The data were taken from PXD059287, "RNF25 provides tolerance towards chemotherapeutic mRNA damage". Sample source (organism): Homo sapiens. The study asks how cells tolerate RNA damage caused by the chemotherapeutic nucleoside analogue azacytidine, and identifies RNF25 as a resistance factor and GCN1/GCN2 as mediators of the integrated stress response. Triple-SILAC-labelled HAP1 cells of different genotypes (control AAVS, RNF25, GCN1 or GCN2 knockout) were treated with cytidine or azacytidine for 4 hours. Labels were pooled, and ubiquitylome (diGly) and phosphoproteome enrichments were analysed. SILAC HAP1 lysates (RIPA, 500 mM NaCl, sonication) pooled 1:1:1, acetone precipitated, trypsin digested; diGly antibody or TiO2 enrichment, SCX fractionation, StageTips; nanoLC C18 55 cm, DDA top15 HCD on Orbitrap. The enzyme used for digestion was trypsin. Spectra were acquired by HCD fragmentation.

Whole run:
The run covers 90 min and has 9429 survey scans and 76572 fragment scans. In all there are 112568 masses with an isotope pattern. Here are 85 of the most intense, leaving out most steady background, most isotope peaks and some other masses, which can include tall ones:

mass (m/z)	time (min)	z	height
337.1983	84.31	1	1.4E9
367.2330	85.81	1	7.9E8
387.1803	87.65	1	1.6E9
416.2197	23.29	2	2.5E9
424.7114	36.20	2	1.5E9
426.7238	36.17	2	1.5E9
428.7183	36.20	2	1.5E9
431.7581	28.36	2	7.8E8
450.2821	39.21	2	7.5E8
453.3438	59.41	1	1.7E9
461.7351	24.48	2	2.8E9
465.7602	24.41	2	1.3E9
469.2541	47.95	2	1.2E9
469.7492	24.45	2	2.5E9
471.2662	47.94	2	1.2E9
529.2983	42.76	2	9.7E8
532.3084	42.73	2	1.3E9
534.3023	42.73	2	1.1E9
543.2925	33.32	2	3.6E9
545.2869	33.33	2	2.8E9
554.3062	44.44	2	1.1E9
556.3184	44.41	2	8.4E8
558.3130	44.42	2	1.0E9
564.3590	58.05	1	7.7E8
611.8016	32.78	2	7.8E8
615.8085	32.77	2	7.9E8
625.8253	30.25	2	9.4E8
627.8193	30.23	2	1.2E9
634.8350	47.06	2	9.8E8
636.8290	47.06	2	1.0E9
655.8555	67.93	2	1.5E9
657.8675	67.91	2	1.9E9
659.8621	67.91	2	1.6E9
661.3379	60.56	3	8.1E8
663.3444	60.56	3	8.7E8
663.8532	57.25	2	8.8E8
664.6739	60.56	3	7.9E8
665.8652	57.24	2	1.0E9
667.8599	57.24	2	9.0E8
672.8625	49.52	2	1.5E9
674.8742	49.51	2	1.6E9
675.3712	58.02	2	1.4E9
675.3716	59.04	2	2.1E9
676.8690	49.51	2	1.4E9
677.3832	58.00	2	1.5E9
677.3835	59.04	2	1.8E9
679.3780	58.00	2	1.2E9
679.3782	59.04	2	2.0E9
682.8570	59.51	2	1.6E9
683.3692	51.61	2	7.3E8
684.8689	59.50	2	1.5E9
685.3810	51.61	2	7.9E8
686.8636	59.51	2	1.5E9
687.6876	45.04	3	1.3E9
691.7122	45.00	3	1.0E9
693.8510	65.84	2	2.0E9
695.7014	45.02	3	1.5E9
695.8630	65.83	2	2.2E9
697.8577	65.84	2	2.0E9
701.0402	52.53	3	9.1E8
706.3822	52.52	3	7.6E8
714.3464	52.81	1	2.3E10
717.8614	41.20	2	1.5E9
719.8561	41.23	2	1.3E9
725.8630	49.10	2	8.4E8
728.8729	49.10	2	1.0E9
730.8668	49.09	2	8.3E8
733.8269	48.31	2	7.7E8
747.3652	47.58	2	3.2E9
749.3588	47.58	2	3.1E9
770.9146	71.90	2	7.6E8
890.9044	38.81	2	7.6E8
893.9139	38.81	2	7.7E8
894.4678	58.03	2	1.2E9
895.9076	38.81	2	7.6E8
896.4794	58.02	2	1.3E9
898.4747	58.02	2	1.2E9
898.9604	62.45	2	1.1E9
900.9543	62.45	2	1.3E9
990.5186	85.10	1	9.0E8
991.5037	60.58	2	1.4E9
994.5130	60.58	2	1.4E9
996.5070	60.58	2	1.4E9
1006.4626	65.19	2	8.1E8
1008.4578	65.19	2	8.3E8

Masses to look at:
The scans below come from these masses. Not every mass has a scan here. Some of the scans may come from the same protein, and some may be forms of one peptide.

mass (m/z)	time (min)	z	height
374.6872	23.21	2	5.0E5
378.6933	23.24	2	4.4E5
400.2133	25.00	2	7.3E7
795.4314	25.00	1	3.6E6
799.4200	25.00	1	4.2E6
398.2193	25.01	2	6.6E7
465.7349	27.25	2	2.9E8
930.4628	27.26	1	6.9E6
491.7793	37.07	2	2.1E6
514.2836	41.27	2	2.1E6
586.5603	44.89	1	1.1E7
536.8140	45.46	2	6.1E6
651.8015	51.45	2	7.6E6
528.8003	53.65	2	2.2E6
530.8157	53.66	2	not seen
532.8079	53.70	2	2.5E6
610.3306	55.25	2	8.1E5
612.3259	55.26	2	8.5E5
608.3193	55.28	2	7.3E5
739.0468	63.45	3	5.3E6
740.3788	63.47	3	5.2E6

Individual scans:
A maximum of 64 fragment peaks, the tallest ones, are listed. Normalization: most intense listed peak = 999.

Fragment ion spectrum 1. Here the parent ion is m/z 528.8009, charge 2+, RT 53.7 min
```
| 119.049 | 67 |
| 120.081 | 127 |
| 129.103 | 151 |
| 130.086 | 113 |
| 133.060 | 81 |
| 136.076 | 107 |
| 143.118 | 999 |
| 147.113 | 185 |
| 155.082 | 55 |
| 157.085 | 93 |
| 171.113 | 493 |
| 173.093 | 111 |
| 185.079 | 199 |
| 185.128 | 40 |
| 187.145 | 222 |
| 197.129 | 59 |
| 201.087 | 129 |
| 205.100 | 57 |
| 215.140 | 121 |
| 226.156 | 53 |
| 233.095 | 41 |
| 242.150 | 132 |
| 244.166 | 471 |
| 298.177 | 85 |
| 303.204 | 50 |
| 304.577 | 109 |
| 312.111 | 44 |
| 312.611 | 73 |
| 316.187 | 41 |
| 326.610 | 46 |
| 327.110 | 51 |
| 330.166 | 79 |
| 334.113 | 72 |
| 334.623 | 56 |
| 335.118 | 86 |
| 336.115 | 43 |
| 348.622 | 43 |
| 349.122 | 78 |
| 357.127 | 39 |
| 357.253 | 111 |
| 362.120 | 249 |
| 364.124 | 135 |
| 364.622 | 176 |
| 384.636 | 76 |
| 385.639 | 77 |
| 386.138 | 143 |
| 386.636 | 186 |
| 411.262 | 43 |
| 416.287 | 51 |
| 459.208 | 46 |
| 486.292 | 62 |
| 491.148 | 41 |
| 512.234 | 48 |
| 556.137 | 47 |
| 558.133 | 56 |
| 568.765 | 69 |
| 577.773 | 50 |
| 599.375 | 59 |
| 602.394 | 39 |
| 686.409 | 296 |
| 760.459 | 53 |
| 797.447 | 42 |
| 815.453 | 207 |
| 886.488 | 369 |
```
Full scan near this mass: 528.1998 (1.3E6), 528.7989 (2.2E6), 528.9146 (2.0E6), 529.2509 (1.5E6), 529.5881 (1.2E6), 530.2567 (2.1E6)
Ranking:
1. GLAESLELPK - 0.99
Source protein: Fanconi anemia group E protein (FANCE, Q9HB96)
Fragment annotation:
147.113 → y1
244.166 → y2
357.253 → y3
486.292 → y4
599.375 → y5
686.409 → y6
815.453 → y7
886.488 → y8
171.113 → b2
242.150 → b3
129.103 → y1-H2O
130.086 → y1-NH3
226.156 → y2-H2O
797.447 → y7-H2O
143.118 → a2
173.093 → internal-AE-CO
185.128 → internal-LA
201.087 → internal-AE
330.166 → internal-ESL
459.208 → internal-ESLE

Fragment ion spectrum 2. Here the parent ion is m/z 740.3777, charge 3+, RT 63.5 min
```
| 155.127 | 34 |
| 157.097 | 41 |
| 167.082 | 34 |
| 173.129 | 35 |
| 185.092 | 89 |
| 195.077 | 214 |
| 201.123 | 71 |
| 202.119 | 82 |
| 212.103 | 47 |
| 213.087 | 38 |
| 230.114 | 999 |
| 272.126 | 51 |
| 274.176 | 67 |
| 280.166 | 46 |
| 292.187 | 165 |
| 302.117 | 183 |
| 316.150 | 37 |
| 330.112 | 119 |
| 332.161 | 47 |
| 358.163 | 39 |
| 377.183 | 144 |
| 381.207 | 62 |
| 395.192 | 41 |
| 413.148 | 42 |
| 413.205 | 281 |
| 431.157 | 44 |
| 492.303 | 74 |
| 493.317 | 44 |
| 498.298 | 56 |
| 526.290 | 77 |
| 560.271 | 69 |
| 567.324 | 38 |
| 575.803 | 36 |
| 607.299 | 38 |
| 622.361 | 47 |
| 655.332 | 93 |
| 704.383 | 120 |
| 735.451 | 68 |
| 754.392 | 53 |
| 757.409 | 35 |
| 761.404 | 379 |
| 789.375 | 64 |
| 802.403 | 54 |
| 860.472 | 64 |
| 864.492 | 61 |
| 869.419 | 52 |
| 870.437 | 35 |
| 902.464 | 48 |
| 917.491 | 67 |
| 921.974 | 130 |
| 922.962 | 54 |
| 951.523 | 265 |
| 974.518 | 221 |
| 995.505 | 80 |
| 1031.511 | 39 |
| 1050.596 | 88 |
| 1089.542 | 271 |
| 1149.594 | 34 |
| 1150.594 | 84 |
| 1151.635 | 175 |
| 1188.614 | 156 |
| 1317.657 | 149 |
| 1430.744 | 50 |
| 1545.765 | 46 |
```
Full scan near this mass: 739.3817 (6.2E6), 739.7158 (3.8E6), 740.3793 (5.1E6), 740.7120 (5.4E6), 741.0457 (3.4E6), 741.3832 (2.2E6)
Ranking:
1. TQFPSLDIEVDGGVGPDTVHK[+8.0142] - 0.99
Source protein: Ribulose-phosphate 3-epimerase (RPE, Q96AT9)
Fragment annotation:
155.127 → y1
292.187 → y2
492.303 → y4
704.383 → y6
761.404 → y7
381.207 → y7 2+
860.472 → y8
917.491 → y9
974.518 → y10
1089.542 → y11
1188.614 → y12
1317.657 → y13
1430.744 → y14
1545.765 → y15
921.974 → y18 2+
995.505 → y19 2+
230.114 → b2
377.183 → b3
789.375 → b7
902.464 → b8
1031.511 → b9
274.176 → y2-H2O
212.103 → b2-H2O
213.087 → b2-NH3
202.119 → a2
157.097 → internal-GV
167.082 → internal-PS-H2O
173.129 → internal-SL-CO
185.092 → internal-PS
201.123 → internal-SL
272.126 → internal-VDG
316.150 → internal-SLD
332.161 → internal-FPS
358.163 → internal-DIE
413.205 → internal-PSLD
526.290 → internal-PSLDI
655.332 → internal-PSLDIE

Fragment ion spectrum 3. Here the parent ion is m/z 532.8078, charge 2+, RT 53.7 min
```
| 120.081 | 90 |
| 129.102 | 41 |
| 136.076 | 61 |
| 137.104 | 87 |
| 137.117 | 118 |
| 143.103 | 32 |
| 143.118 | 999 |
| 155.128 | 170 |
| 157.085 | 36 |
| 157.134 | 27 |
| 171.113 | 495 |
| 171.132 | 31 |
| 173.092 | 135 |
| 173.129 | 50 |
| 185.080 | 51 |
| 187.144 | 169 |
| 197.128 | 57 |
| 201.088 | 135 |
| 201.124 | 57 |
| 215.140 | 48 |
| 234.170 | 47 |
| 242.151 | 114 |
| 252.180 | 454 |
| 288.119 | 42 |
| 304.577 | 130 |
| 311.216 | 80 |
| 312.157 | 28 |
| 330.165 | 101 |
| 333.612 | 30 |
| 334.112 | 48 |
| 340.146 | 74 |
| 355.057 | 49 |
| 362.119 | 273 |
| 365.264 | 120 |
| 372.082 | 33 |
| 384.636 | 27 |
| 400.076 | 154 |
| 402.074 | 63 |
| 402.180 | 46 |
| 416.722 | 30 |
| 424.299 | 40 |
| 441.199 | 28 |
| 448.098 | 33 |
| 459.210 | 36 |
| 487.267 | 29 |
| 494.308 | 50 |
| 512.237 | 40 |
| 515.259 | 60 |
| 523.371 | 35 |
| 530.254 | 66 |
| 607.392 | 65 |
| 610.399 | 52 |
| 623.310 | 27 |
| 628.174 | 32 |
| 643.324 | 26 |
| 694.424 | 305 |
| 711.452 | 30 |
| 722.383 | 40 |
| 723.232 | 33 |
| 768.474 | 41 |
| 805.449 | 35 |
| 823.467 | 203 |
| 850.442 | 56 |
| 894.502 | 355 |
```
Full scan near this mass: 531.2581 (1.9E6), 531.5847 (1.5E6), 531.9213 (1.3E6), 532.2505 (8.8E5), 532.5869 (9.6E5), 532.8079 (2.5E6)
Relative to scan 1, this peptide measures about 8.01 Da heavier. The peaks in common include that scan's b2 and b3. Shifted by that mass: scan 1's y1 to 155.128, y2 to 252.180, y3 to 365.264, y4 to 494.308, y5 to 607.392.
Ranking:
1. GLAESLELPK[+8.0142] - 0.99
Source protein: Fanconi anemia group E protein (FANCE, Q9HB96)
Fragment annotation:
155.128 → y1
252.180 → y2
365.264 → y3
494.308 → y4
607.392 → y5
694.424 → y6
823.467 → y7
894.502 → y8
171.113 → b2
242.151 → b3
137.117 → y1-H2O
234.170 → y2-H2O
805.449 → y7-H2O
143.118 → a2
173.092 → internal-AE-CO
173.129 → internal-SL-CO
201.088 → internal-AE
201.124 → internal-SL
288.119 → internal-AES
312.157 → internal-ESL-H2O
330.165 → internal-ESL
459.210 → internal-ESLE

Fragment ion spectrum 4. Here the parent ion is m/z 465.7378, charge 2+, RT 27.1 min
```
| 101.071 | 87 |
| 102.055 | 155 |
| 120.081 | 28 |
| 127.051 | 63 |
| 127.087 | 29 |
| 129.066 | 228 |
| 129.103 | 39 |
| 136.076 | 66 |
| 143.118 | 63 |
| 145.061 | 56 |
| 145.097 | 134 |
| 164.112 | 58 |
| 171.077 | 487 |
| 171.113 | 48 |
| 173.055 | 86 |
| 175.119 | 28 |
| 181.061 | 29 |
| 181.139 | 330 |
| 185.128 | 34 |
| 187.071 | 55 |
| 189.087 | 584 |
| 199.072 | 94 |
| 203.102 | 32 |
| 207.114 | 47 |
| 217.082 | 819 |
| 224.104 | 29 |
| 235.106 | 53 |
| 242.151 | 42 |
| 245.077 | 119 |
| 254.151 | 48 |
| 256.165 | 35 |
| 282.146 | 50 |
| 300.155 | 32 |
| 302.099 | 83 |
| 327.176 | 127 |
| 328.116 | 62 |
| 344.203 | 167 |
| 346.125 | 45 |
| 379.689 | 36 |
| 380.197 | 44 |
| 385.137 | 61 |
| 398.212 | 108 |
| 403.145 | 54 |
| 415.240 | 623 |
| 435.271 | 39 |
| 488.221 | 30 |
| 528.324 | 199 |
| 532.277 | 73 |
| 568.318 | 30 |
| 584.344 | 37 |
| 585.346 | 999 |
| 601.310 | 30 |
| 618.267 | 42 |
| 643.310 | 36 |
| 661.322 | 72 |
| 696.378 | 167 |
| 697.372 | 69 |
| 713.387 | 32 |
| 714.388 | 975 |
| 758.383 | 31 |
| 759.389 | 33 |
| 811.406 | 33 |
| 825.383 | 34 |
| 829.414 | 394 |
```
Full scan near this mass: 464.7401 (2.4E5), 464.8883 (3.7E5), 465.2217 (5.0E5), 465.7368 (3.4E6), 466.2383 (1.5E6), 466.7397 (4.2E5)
Ranking:
1. TDEGIAYR[+6.0201] - 0.99
Source protein: Peroxiredoxin-2 (PRDX2, P32119)
Fragment annotation:
181.139 → y1
344.203 → y2
415.240 → y3
528.324 → y4
585.346 → y5
714.388 → y6
829.414 → y7
217.082 → b2
346.125 → b3
403.145 → b4
164.112 → y1-NH3
327.176 → y2-NH3
398.212 → y3-NH3
568.318 → y5-NH3
696.378 → y6-H2O
811.406 → y7-H2O
199.072 → b2-H2O
328.116 → b3-H2O
385.137 → b4-H2O
189.087 → a2
143.118 → internal-GI-CO
171.113 → internal-GI
185.128 → internal-IA
187.071 → internal-EG
207.114 → internal-AY-CO
235.106 → internal-AY
242.151 → internal-GIA
245.077 → internal-DE
282.146 → internal-EGI-H2O
300.155 → internal-EGI
302.099 → internal-DEG
102.055 → imm(E)
136.076 → imm(Y)

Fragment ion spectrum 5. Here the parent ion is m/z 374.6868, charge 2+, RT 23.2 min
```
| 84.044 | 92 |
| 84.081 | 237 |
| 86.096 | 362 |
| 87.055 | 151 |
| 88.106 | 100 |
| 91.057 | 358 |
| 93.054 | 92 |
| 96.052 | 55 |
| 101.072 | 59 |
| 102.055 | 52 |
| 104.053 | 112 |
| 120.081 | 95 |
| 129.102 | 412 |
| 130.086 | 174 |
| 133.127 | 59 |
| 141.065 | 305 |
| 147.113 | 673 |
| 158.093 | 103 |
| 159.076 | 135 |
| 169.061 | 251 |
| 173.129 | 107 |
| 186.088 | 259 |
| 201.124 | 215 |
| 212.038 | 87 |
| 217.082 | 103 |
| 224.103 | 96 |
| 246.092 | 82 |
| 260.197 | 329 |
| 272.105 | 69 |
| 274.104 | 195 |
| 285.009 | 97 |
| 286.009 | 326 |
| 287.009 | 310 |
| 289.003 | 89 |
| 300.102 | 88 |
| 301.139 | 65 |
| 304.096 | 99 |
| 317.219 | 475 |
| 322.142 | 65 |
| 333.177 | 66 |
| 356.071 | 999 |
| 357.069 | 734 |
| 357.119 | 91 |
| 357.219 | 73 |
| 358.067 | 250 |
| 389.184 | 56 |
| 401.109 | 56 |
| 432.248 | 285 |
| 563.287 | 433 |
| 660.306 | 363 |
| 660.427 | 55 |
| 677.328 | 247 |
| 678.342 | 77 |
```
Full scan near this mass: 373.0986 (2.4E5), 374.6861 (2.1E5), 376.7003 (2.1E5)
Ranking:
1. ANMDGLK - 0.99
Source protein: Signal recognition particle 14 kDa protein (SRP14, P37108)
Fragment annotation:
147.113 → y1
260.197 → y2
317.219 → y3
432.248 → y4
563.287 → y5
677.328 → y6
186.088 → b2
129.102 → y1-H2O
130.086 → y1-NH3
660.306 → y6-NH3
169.061 → b2-NH3
300.102 → b3-NH3
158.093 → a2
304.096 → internal-MDG
84.081 → imm(K-NH3)
86.096 → imm(L/I)
87.055 → imm(N)
104.053 → imm(M)

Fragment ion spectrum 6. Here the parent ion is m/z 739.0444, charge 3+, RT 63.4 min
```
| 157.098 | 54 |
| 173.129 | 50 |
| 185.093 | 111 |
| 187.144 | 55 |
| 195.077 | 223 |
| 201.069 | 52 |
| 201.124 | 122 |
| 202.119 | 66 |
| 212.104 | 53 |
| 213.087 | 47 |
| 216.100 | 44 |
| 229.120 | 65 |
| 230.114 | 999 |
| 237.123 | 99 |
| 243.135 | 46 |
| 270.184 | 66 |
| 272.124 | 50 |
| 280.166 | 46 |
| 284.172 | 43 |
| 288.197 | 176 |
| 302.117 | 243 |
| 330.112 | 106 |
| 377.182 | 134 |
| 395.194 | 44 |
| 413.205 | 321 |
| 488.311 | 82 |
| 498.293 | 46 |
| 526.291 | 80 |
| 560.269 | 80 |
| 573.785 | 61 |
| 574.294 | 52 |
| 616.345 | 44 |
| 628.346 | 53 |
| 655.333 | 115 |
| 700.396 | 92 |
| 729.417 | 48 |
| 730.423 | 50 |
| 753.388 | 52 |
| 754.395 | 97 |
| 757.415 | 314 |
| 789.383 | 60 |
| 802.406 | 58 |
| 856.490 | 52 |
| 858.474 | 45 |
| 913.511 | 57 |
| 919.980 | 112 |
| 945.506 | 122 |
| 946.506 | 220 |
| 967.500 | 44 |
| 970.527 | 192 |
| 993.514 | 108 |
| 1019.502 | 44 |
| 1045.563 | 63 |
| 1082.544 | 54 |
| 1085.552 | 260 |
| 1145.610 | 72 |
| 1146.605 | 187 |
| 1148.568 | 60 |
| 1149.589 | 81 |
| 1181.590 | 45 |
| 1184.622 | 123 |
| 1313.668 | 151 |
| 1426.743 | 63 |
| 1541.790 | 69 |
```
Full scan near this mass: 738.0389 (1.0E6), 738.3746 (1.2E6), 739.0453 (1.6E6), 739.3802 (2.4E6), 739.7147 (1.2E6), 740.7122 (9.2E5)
Relative to scan 2, this peptide measures about 4.00 Da lighter. Recurring here: that scan's b2, b3 and b7. Moved by the same mass: that scan's y4 to 488.311, y6 to 700.396, y7 to 757.415, y8 to 856.490, y9 to 913.511.
Ranking:
1. TQFPSLDIEVDGGVGPDTVHK[+4.0251] - 0.99
Source protein: Ribulose-phosphate 3-epimerase (RPE, Q96AT9)
Fragment annotation:
288.197 → y2
488.311 → y4
700.396 → y6
757.415 → y7
856.490 → y8
913.511 → y9
970.527 → y10
1085.552 → y11
1184.622 → y12
1313.668 → y13
1426.743 → y14
1541.790 → y15
919.980 → y18 2+
993.514 → y19 2+
230.114 → b2
377.182 → b3
789.383 → b7
270.184 → y2-H2O
212.104 → b2-H2O
213.087 → b2-NH3
202.119 → a2
157.098 → internal-GV
173.129 → internal-SL-CO
185.093 → internal-PS
201.124 → internal-SL
229.120 → internal-LD
243.135 → internal-IE
272.124 → internal-VDG
413.205 → internal-PSLD
526.291 → internal-PSLDI
655.333 → internal-PSLDIE

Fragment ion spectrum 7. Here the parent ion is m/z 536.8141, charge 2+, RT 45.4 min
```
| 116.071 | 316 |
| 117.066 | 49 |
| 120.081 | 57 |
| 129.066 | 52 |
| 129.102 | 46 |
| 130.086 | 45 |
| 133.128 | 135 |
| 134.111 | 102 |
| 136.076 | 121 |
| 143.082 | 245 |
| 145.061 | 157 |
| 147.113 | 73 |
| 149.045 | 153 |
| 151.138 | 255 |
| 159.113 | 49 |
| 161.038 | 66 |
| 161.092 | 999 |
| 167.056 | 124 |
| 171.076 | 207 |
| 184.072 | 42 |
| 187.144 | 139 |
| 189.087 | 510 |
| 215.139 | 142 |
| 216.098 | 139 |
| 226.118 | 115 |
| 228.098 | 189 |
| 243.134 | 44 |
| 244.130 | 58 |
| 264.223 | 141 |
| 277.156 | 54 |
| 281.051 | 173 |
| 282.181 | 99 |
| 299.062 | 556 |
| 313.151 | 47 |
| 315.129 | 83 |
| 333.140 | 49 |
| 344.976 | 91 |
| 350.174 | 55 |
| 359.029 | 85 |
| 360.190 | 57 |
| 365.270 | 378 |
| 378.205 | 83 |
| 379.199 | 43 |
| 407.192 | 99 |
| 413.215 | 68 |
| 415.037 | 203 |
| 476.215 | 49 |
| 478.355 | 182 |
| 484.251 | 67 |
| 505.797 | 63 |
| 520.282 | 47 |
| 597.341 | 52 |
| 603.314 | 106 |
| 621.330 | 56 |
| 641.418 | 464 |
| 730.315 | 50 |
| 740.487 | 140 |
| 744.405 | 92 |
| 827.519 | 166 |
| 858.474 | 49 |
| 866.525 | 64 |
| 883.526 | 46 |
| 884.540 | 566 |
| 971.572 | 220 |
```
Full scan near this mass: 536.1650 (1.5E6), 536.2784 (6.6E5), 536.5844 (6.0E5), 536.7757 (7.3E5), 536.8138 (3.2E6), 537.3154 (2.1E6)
Ranking:
1. TSGSVYITLK[+4.0251] - 0.99
Source protein: Signal recognition particle 14 kDa protein (SRP14, P37108)
Fragment annotation:
151.138 → y1
264.223 → y2
365.270 → y3
478.355 → y4
641.418 → y5
740.487 → y6
827.519 → y7
884.540 → y8
971.572 → y9
189.087 → b2
333.140 → b4
133.128 → y1-H2O
134.111 → y1-NH3
866.525 → y8-H2O
171.076 → b2-H2O
228.098 → b3-H2O
315.129 → b4-H2O
161.092 → a2
117.066 → internal-SG-CO
145.061 → internal-SG
187.144 → internal-IT-CO
215.139 → internal-IT
226.118 → internal-GSV-H2O
244.130 → internal-GSV
277.156 → internal-YI
350.174 → internal-SVY
360.190 → internal-YIT-H2O
378.205 → internal-YIT
407.192 → internal-GSVY
136.076 → imm(Y)

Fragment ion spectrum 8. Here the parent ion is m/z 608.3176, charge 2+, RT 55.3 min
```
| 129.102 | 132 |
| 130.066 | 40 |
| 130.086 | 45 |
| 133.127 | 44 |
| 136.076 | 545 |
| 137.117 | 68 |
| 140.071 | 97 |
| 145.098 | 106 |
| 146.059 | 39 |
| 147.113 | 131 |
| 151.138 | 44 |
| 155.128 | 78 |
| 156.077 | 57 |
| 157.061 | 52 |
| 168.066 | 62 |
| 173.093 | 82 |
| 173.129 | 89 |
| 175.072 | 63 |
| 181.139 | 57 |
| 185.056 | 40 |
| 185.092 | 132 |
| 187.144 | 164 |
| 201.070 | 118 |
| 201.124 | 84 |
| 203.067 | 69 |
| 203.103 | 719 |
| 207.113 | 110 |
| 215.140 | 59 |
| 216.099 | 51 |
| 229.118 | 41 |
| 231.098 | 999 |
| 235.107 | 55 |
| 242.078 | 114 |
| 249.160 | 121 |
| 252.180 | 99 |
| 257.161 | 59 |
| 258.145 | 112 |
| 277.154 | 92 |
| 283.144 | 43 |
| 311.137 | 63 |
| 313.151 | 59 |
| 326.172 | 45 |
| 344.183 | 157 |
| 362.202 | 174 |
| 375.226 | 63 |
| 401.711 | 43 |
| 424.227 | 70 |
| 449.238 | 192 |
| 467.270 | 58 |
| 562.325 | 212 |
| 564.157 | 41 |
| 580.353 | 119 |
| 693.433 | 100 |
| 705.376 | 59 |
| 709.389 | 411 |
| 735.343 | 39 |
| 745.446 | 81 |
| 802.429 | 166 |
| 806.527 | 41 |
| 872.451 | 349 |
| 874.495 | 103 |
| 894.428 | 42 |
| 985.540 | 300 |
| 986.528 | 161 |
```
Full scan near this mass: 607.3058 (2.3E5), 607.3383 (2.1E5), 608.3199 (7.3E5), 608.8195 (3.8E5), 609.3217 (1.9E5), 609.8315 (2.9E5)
Ranking:
1. TELYFLSSQK - 0.99
Source protein: Ubiquitin carboxyl-terminal hydrolase 32 (USP32, Q8NFA0)
Fragment annotation:
147.113 → y1
362.202 → y3
449.238 → y4
562.325 → y5
709.389 → y6
872.451 → y7
985.540 → y8
231.098 → b2
344.183 → b3
129.102 → y1-H2O
130.086 → y1-NH3
257.161 → y2-H2O
258.145 → y2-NH3
326.172 → b3-H2O
203.103 → a2
157.061 → internal-SS-H2O
173.129 → internal-LS-CO
175.072 → internal-SS
201.124 → internal-LS
216.099 → internal-SQ
249.160 → internal-LY-CO
277.154 → internal-LY
424.227 → internal-LYF
136.076 → imm(Y)

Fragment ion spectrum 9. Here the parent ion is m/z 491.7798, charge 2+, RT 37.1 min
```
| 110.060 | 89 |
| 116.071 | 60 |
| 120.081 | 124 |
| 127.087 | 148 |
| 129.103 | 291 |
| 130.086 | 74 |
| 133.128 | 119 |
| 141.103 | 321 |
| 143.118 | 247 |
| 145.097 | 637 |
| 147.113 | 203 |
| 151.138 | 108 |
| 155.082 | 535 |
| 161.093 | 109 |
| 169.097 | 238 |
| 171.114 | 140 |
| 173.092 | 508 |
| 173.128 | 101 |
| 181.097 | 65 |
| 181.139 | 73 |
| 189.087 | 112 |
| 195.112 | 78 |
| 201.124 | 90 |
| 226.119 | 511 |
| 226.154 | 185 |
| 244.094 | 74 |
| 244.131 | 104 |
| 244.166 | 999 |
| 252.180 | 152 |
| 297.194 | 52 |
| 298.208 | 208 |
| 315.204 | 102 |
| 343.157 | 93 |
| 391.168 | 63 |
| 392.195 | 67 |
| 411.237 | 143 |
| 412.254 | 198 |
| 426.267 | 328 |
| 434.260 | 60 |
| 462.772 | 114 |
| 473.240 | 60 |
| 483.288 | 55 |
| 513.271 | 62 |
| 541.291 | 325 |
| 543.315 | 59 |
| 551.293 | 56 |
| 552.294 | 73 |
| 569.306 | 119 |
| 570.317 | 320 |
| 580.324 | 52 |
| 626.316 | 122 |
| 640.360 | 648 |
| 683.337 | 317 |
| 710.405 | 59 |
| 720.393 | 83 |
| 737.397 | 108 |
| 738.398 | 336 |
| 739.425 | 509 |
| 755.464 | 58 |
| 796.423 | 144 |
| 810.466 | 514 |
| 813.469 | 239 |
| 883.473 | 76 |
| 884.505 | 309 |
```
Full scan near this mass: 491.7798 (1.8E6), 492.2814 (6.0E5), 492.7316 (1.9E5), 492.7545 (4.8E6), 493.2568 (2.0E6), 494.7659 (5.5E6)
Ranking:
1. ATAVVDGAFK[+4.0251] - 0.99
Source protein: Peroxiredoxin-2 (PRDX2, P32119)
Fragment annotation:
151.138 → y1
298.208 → y2
426.267 → y4
541.291 → y5
640.360 → y6
739.425 → y7
810.466 → y8
173.092 → b2
244.131 → b3
133.128 → y1-H2O
155.082 → b2-H2O
226.119 → b3-H2O
145.097 → a2
143.118 → internal-AV-CO
171.114 → internal-AV
244.094 → internal-DGA
120.081 → imm(F)

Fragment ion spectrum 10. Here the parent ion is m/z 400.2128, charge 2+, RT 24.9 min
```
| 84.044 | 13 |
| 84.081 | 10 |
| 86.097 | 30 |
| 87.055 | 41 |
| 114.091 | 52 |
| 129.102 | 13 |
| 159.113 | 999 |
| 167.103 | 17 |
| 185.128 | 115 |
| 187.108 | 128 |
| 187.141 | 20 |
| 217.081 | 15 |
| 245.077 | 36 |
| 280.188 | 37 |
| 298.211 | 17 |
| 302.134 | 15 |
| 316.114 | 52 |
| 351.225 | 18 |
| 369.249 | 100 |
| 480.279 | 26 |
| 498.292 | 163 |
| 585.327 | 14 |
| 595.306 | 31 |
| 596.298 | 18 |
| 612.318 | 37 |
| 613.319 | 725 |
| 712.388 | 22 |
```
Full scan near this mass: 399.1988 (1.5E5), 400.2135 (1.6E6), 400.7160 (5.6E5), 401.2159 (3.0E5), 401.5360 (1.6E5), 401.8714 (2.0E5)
Ranking:
1. SVDEALR[+10.0083] - 0.99
Source protein: Peroxiredoxin-2 (PRDX2, P32119) (or a close relative)
Fragment annotation:
185.128 → y1
298.211 → y2
369.249 → y3
498.292 → y4
613.319 → y5
712.388 → y6
187.108 → b2
302.134 → b3
480.279 → y4-H2O
595.306 → y5-H2O
596.298 → y5-NH3
159.113 → a2
217.081 → internal-DE-CO
245.077 → internal-DE
316.114 → internal-DEA
84.044 → imm(E-H2O)
86.097 → imm(L/I)

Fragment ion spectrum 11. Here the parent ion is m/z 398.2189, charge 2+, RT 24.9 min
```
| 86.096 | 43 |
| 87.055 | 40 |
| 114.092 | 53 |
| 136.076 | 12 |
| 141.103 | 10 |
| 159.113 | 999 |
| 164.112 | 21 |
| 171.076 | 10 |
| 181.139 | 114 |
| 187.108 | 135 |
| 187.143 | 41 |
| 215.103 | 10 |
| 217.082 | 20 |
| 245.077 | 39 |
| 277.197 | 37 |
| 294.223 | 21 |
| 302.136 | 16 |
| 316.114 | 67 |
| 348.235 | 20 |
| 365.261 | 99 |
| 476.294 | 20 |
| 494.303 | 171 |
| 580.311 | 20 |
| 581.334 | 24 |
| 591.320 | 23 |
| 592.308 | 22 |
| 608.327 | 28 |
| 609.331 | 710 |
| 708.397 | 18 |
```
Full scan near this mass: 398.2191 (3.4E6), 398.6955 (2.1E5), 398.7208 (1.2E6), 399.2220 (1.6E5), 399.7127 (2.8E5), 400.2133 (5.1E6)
Relative to scan 10, this peptide measures about 3.99 Da lighter. Recurring here: scan 10's b2 and b3. Shifted by that mass: that scan's y1 to 181.139, y2 to 294.223, y3 to 365.261, y4 to 494.303, y5 to 609.331.
Ranking:
1. SVDEALR[+6.0201] - 0.99
Source protein: Peroxiredoxin-2 (PRDX2, P32119) (or a close relative)
Fragment annotation:
181.139 → y1
294.223 → y2
365.261 → y3
494.303 → y4
609.331 → y5
708.397 → y6
187.108 → b2
302.136 → b3
164.112 → y1-NH3
277.197 → y2-NH3
348.235 → y3-NH3
476.294 → y4-H2O
591.320 → y5-H2O
592.308 → y5-NH3
159.113 → a2
215.103 → internal-VD
217.082 → internal-DE-CO
245.077 → internal-DE
316.114 → internal-DEA
86.096 → imm(L/I)

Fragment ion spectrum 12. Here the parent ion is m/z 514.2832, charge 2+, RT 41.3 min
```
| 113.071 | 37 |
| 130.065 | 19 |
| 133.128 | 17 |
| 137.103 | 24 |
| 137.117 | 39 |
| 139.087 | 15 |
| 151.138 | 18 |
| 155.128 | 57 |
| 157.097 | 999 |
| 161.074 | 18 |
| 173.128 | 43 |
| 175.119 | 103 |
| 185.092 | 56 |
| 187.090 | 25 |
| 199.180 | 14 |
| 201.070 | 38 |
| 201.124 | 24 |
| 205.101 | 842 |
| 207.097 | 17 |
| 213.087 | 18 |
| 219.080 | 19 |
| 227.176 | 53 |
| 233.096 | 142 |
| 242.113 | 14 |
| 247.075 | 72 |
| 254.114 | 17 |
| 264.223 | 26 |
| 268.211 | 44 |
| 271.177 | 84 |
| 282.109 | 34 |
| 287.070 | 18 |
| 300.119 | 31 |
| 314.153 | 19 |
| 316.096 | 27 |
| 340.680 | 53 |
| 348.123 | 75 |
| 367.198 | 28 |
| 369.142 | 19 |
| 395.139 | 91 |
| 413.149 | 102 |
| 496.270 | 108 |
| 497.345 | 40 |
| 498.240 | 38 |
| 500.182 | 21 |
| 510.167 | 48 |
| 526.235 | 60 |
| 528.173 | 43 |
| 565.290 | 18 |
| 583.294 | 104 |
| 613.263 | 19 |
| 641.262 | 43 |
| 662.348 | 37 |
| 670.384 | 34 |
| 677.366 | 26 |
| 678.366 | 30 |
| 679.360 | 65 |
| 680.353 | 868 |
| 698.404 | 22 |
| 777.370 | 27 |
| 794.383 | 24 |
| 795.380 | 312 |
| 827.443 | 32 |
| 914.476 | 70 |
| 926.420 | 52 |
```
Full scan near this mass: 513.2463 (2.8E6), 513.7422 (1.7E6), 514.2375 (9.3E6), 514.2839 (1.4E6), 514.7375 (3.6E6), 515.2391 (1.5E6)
Ranking:
1. LSEDYGVLK[+4.0251] - 0.60
Source protein: Peroxiredoxin-2 (PRDX2, P32119), if the peptide is right
Fragment annotation:
151.138 → y1
264.223 → y2
698.404 → y6
827.443 → y7
914.476 → y8
201.124 → b2
133.128 → y1-H2O
173.128 → a2

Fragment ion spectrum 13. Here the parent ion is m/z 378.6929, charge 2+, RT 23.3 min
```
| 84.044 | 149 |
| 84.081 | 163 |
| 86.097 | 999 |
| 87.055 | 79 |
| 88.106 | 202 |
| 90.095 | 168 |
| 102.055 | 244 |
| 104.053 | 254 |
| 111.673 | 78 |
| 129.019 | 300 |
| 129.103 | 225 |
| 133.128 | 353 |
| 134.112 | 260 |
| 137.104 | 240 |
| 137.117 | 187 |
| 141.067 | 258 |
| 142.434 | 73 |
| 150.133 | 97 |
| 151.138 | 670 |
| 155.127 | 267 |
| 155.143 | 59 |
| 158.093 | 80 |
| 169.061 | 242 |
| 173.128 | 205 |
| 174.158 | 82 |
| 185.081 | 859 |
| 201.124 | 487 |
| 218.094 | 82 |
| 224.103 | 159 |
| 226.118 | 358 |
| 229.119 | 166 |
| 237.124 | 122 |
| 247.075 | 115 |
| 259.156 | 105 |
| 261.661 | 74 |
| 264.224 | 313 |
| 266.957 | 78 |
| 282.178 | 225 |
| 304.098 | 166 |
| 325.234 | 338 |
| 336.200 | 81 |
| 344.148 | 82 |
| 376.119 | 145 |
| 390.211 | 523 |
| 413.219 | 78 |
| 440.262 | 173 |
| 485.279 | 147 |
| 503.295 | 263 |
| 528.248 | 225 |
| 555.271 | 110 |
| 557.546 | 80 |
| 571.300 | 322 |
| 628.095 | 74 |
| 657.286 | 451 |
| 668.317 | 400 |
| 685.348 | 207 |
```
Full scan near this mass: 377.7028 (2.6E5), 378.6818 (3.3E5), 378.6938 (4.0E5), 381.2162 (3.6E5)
Against scan 5, this peptide measures about 8.01 Da heavier. Shifted by that mass: that scan's y1 to 155.127, y3 to 325.234, y4 to 440.262, y5 to 571.300, y6 to 685.348.
Ranking:
1. ANMDGLK[+8.0142] - 0.99
Source protein: Signal recognition particle 14 kDa protein (SRP14, P37108)
Fragment annotation:
155.127 → y1
325.234 → y3
440.262 → y4
571.300 → y5
685.348 → y6
137.117 → y1-H2O
668.317 → y6-NH3
169.061 → b2-NH3
158.093 → a2
304.098 → internal-MDG
86.097 → imm(L/I)
87.055 → imm(N)
104.053 → imm(M)

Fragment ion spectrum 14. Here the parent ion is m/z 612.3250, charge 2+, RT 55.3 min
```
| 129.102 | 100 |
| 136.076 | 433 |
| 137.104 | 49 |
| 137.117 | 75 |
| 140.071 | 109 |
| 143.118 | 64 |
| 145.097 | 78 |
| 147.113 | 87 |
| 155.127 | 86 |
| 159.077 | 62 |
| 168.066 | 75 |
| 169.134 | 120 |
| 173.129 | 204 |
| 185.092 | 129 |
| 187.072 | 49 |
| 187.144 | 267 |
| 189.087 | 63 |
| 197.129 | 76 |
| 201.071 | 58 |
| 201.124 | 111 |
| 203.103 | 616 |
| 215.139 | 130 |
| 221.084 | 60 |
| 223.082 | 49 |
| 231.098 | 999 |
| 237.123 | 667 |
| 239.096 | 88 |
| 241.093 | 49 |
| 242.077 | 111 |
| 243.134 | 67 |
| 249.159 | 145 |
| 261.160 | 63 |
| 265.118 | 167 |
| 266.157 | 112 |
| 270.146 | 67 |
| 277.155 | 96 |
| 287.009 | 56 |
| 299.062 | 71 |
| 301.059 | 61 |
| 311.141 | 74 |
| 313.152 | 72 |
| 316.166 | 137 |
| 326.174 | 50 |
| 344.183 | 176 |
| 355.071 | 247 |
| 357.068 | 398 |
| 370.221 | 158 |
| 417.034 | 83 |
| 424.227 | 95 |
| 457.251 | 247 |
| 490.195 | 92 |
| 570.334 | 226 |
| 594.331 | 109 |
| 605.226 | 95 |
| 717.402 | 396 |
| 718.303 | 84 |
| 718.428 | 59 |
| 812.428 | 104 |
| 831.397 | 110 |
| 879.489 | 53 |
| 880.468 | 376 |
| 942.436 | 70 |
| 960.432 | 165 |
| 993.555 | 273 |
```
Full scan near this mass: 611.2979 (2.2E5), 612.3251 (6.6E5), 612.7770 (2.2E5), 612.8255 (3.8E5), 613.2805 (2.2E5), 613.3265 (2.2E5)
Against scan 8, this peptide measures about 8.01 Da heavier. The peaks in common include that scan's b2 and b3. Shifted by that mass: that scan's y1 to 155.127, y3 to 370.221, y4 to 457.251, y5 to 570.334, y6 to 717.402.
Ranking:
1. TELYFLSSQK[+8.0142] - 0.99
Source protein: Ubiquitin carboxyl-terminal hydrolase 32 (USP32, Q8NFA0)
Fragment annotation:
155.127 → y1
370.221 → y3
457.251 → y4
570.334 → y5
717.402 → y6
880.468 → y7
993.555 → y8
231.098 → b2
344.183 → b3
137.117 → y1-H2O
266.157 → y2-NH3
277.155 → y5-NH3 2+
326.174 → b3-H2O
203.103 → a2
173.129 → internal-LS-CO
201.124 → internal-LS
215.139 → internal-EL-CO
243.134 → internal-EL
261.160 → internal-FL
311.141 → internal-YF
424.227 → internal-LYF
136.076 → imm(Y)

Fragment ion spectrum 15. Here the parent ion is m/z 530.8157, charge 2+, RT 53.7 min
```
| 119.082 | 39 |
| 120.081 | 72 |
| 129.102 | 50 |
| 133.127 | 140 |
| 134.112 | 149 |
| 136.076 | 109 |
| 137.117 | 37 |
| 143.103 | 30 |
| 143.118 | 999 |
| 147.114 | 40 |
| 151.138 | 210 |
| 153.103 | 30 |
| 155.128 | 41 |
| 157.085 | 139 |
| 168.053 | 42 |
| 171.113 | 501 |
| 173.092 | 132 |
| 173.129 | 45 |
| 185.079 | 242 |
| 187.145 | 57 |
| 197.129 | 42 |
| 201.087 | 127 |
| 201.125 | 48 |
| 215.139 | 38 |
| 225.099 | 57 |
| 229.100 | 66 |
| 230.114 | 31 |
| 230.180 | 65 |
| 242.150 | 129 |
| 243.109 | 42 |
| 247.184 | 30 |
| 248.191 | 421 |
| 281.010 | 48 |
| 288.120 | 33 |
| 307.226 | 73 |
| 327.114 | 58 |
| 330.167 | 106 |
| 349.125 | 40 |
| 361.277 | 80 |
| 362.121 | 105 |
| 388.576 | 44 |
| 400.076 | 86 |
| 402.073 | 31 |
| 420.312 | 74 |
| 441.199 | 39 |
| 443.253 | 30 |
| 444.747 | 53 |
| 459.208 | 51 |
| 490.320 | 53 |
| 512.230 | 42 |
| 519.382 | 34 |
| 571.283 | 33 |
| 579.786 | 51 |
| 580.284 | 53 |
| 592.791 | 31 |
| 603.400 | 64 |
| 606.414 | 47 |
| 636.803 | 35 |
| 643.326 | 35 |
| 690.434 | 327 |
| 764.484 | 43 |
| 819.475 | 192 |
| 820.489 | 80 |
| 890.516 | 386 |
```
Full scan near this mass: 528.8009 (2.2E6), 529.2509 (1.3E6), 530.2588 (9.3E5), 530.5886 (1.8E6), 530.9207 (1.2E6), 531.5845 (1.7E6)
Compared with scan 1, this peptide measures about 4.03 Da heavier. The peaks in common include scan 1's b2 and b3. Shifted by that mass: that scan's y1 to 151.138, y2 to 248.191, y3 to 361.277, y4 to 490.320, y5 to 603.400.
Ranking:
1. GLAESLELPK[+4.0251] - 0.99
Source protein: Fanconi anemia group E protein (FANCE, Q9HB96)
Fragment annotation:
151.138 → y1
248.191 → y2
361.277 → y3
490.320 → y4
603.400 → y5
690.434 → y6
819.475 → y7
890.516 → y8
171.113 → b2
242.150 → b3
133.127 → y1-H2O
134.112 → y1-NH3
230.180 → y2-H2O
153.103 → b2-H2O
143.118 → a2
173.092 → internal-AE-CO
173.129 → internal-SL-CO
201.087 → internal-AE
201.125 → internal-SL
288.120 → internal-AES
330.167 → internal-ESL
443.253 → internal-SLEL
459.208 → internal-ESLE

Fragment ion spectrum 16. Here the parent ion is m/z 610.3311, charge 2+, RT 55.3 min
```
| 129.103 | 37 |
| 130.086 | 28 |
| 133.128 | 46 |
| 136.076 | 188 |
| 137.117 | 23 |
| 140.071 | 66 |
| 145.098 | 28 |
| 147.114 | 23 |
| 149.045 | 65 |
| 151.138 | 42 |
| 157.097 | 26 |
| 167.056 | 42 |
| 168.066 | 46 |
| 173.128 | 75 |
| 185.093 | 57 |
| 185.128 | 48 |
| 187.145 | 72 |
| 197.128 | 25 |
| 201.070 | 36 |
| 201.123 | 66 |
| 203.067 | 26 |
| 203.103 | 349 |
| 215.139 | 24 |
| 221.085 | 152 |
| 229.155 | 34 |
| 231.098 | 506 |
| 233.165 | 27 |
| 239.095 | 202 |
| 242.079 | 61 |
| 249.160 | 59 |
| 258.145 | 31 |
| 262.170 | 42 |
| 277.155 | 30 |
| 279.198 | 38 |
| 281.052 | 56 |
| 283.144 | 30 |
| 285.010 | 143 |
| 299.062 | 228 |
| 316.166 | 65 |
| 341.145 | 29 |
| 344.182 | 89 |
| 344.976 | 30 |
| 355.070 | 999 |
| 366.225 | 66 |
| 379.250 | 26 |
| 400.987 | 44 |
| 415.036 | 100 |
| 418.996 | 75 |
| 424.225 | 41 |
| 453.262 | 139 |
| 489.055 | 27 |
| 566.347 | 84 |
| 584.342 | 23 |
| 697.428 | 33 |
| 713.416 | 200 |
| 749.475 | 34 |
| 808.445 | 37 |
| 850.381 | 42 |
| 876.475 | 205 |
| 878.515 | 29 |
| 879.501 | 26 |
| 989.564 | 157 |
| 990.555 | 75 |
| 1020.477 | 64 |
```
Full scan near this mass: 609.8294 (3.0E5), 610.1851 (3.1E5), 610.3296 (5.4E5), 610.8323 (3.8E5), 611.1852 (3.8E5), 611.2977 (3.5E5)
Compared with scan 8, this peptide measures about 4.03 Da heavier. The peaks in common include that scan's b2 and b3. Moved by the same mass: that scan's y1 to 151.138, y4 to 453.262, y5 to 566.347, y6 to 713.416, y7 to 876.475.
Ranking:
1. TELYFLSSQK[+4.0251] - 0.99
Source protein: Ubiquitin carboxyl-terminal hydrolase 32 (USP32, Q8NFA0)
Fragment annotation:
151.138 → y1
279.198 → y2
453.262 → y4
566.347 → y5
713.416 → y6
876.475 → y7
989.564 → y8
231.098 → b2
344.182 → b3
133.128 → y1-H2O
262.170 → y2-NH3
203.103 → a2
424.225 → internal-LYF
136.076 → imm(Y)

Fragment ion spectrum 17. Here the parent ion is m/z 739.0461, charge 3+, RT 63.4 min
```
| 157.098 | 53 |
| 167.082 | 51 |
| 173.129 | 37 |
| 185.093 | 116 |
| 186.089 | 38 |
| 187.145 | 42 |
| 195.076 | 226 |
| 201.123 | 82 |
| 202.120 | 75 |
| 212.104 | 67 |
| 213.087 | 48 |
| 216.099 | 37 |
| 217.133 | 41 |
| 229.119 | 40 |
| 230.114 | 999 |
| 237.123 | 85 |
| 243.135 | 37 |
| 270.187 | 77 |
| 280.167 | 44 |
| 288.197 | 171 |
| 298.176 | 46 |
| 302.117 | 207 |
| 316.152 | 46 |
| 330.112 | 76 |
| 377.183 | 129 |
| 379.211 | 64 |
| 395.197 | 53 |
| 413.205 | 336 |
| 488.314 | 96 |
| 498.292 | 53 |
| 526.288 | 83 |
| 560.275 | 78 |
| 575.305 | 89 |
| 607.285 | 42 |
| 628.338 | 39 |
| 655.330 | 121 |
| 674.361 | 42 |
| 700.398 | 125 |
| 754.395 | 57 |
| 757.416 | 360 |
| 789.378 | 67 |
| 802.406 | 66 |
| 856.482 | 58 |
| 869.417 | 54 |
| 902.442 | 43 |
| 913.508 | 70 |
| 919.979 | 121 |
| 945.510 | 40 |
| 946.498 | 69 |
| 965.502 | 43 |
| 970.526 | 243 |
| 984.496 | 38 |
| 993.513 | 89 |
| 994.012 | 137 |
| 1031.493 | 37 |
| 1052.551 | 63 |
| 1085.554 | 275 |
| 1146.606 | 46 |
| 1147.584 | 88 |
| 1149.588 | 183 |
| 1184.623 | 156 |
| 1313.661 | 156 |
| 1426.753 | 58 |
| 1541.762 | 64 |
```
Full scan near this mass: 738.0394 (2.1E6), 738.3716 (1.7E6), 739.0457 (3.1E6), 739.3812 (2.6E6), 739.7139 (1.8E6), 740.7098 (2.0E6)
The same precursor as scan 6 and at about the same time. Recurring here: scan 6's y10, y11, y12, y13, y14, y15, y18 2+ and y19 2+.
Ranking:
1. TQFPSLDIEVDGGVGPDTVHK[+4.0251] - 0.99
Source protein: Ribulose-phosphate 3-epimerase (RPE, Q96AT9)
Fragment annotation:
288.197 → y2
488.314 → y4
700.398 → y6
757.416 → y7
379.211 → y7 2+
856.482 → y8
913.508 → y9
970.526 → y10
1085.554 → y11
1184.623 → y12
1313.661 → y13
1426.753 → y14
1541.762 → y15
919.979 → y18 2+
993.513 → y19 2+
230.114 → b2
377.183 → b3
789.378 → b7
270.187 → y2-H2O
984.496 → y19-H2O 2+
212.104 → b2-H2O
213.087 → b2-NH3
202.120 → a2
157.098 → internal-GV
167.082 → internal-PS-H2O
173.129 → internal-SL-CO
185.093 → internal-PS
201.123 → internal-SL
229.119 → internal-LD
243.135 → internal-IE
280.167 → internal-PSL-H2O
298.176 → internal-PSL
316.152 → internal-SLD
413.205 → internal-PSLD
526.288 → internal-PSLDI
655.330 → internal-PSLDIE
994.012 → y19 2+ isotope

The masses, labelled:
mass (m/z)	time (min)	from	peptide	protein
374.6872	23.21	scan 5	ANMDGLK	SRP14
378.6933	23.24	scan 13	ANMDGLK[+8.0142]	SRP14
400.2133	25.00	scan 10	SVDEALR[+10.0083]	PRDX2 (or a close relative)
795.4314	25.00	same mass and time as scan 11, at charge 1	SVDEALR[+6.0201]	PRDX2 (or a close relative)
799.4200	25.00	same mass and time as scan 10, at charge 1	SVDEALR[+10.0083]	PRDX2 (or a close relative)
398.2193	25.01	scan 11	SVDEALR[+6.0201]	PRDX2 (or a close relative)
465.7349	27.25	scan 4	TDEGIAYR[+6.0201]	PRDX2
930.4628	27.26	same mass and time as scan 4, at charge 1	TDEGIAYR[+6.0201]	PRDX2
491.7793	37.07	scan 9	ATAVVDGAFK[+4.0251]	PRDX2
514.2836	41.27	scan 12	LSEDYGVLK[+4.0251] (uncertain)	PRDX2, if the peptide is right
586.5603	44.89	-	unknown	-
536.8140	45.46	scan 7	TSGSVYITLK[+4.0251]	SRP14
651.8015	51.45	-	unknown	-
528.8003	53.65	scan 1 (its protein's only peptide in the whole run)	GLAESLELPK	FANCE (rests on one peptide)
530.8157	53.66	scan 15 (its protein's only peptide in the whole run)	GLAESLELPK[+4.0251]	FANCE (rests on one peptide)
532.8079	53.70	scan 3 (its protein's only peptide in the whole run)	GLAESLELPK[+8.0142]	FANCE (rests on one peptide)
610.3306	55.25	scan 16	TELYFLSSQK[+4.0251]	USP32
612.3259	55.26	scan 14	TELYFLSSQK[+8.0142]	USP32
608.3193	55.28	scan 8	TELYFLSSQK	USP32
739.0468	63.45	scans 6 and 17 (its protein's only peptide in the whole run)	TQFPSLDIEVDGGVGPDTVHK[+4.0251]	RPE (rests on one peptide)
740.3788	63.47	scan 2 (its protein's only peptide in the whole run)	TQFPSLDIEVDGGVGPDTVHK[+8.0142]	RPE (rests on one peptide)

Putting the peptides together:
- Scans 4, 9, 10 and 11: 3 peptides of Peroxiredoxin-2 (PRDX2, P32119). These scans cover residues 17-26, 120-127 and 151-157 of its 198 residues. 1 of the peptides could also come from a close relative. Scan 12 may belong here too.
- Scans 5, 7 and 13: 2 peptides of Signal recognition particle 14 kDa protein (SRP14, P37108). These scans cover residues 22-31 and 89-95 of its 136 residues.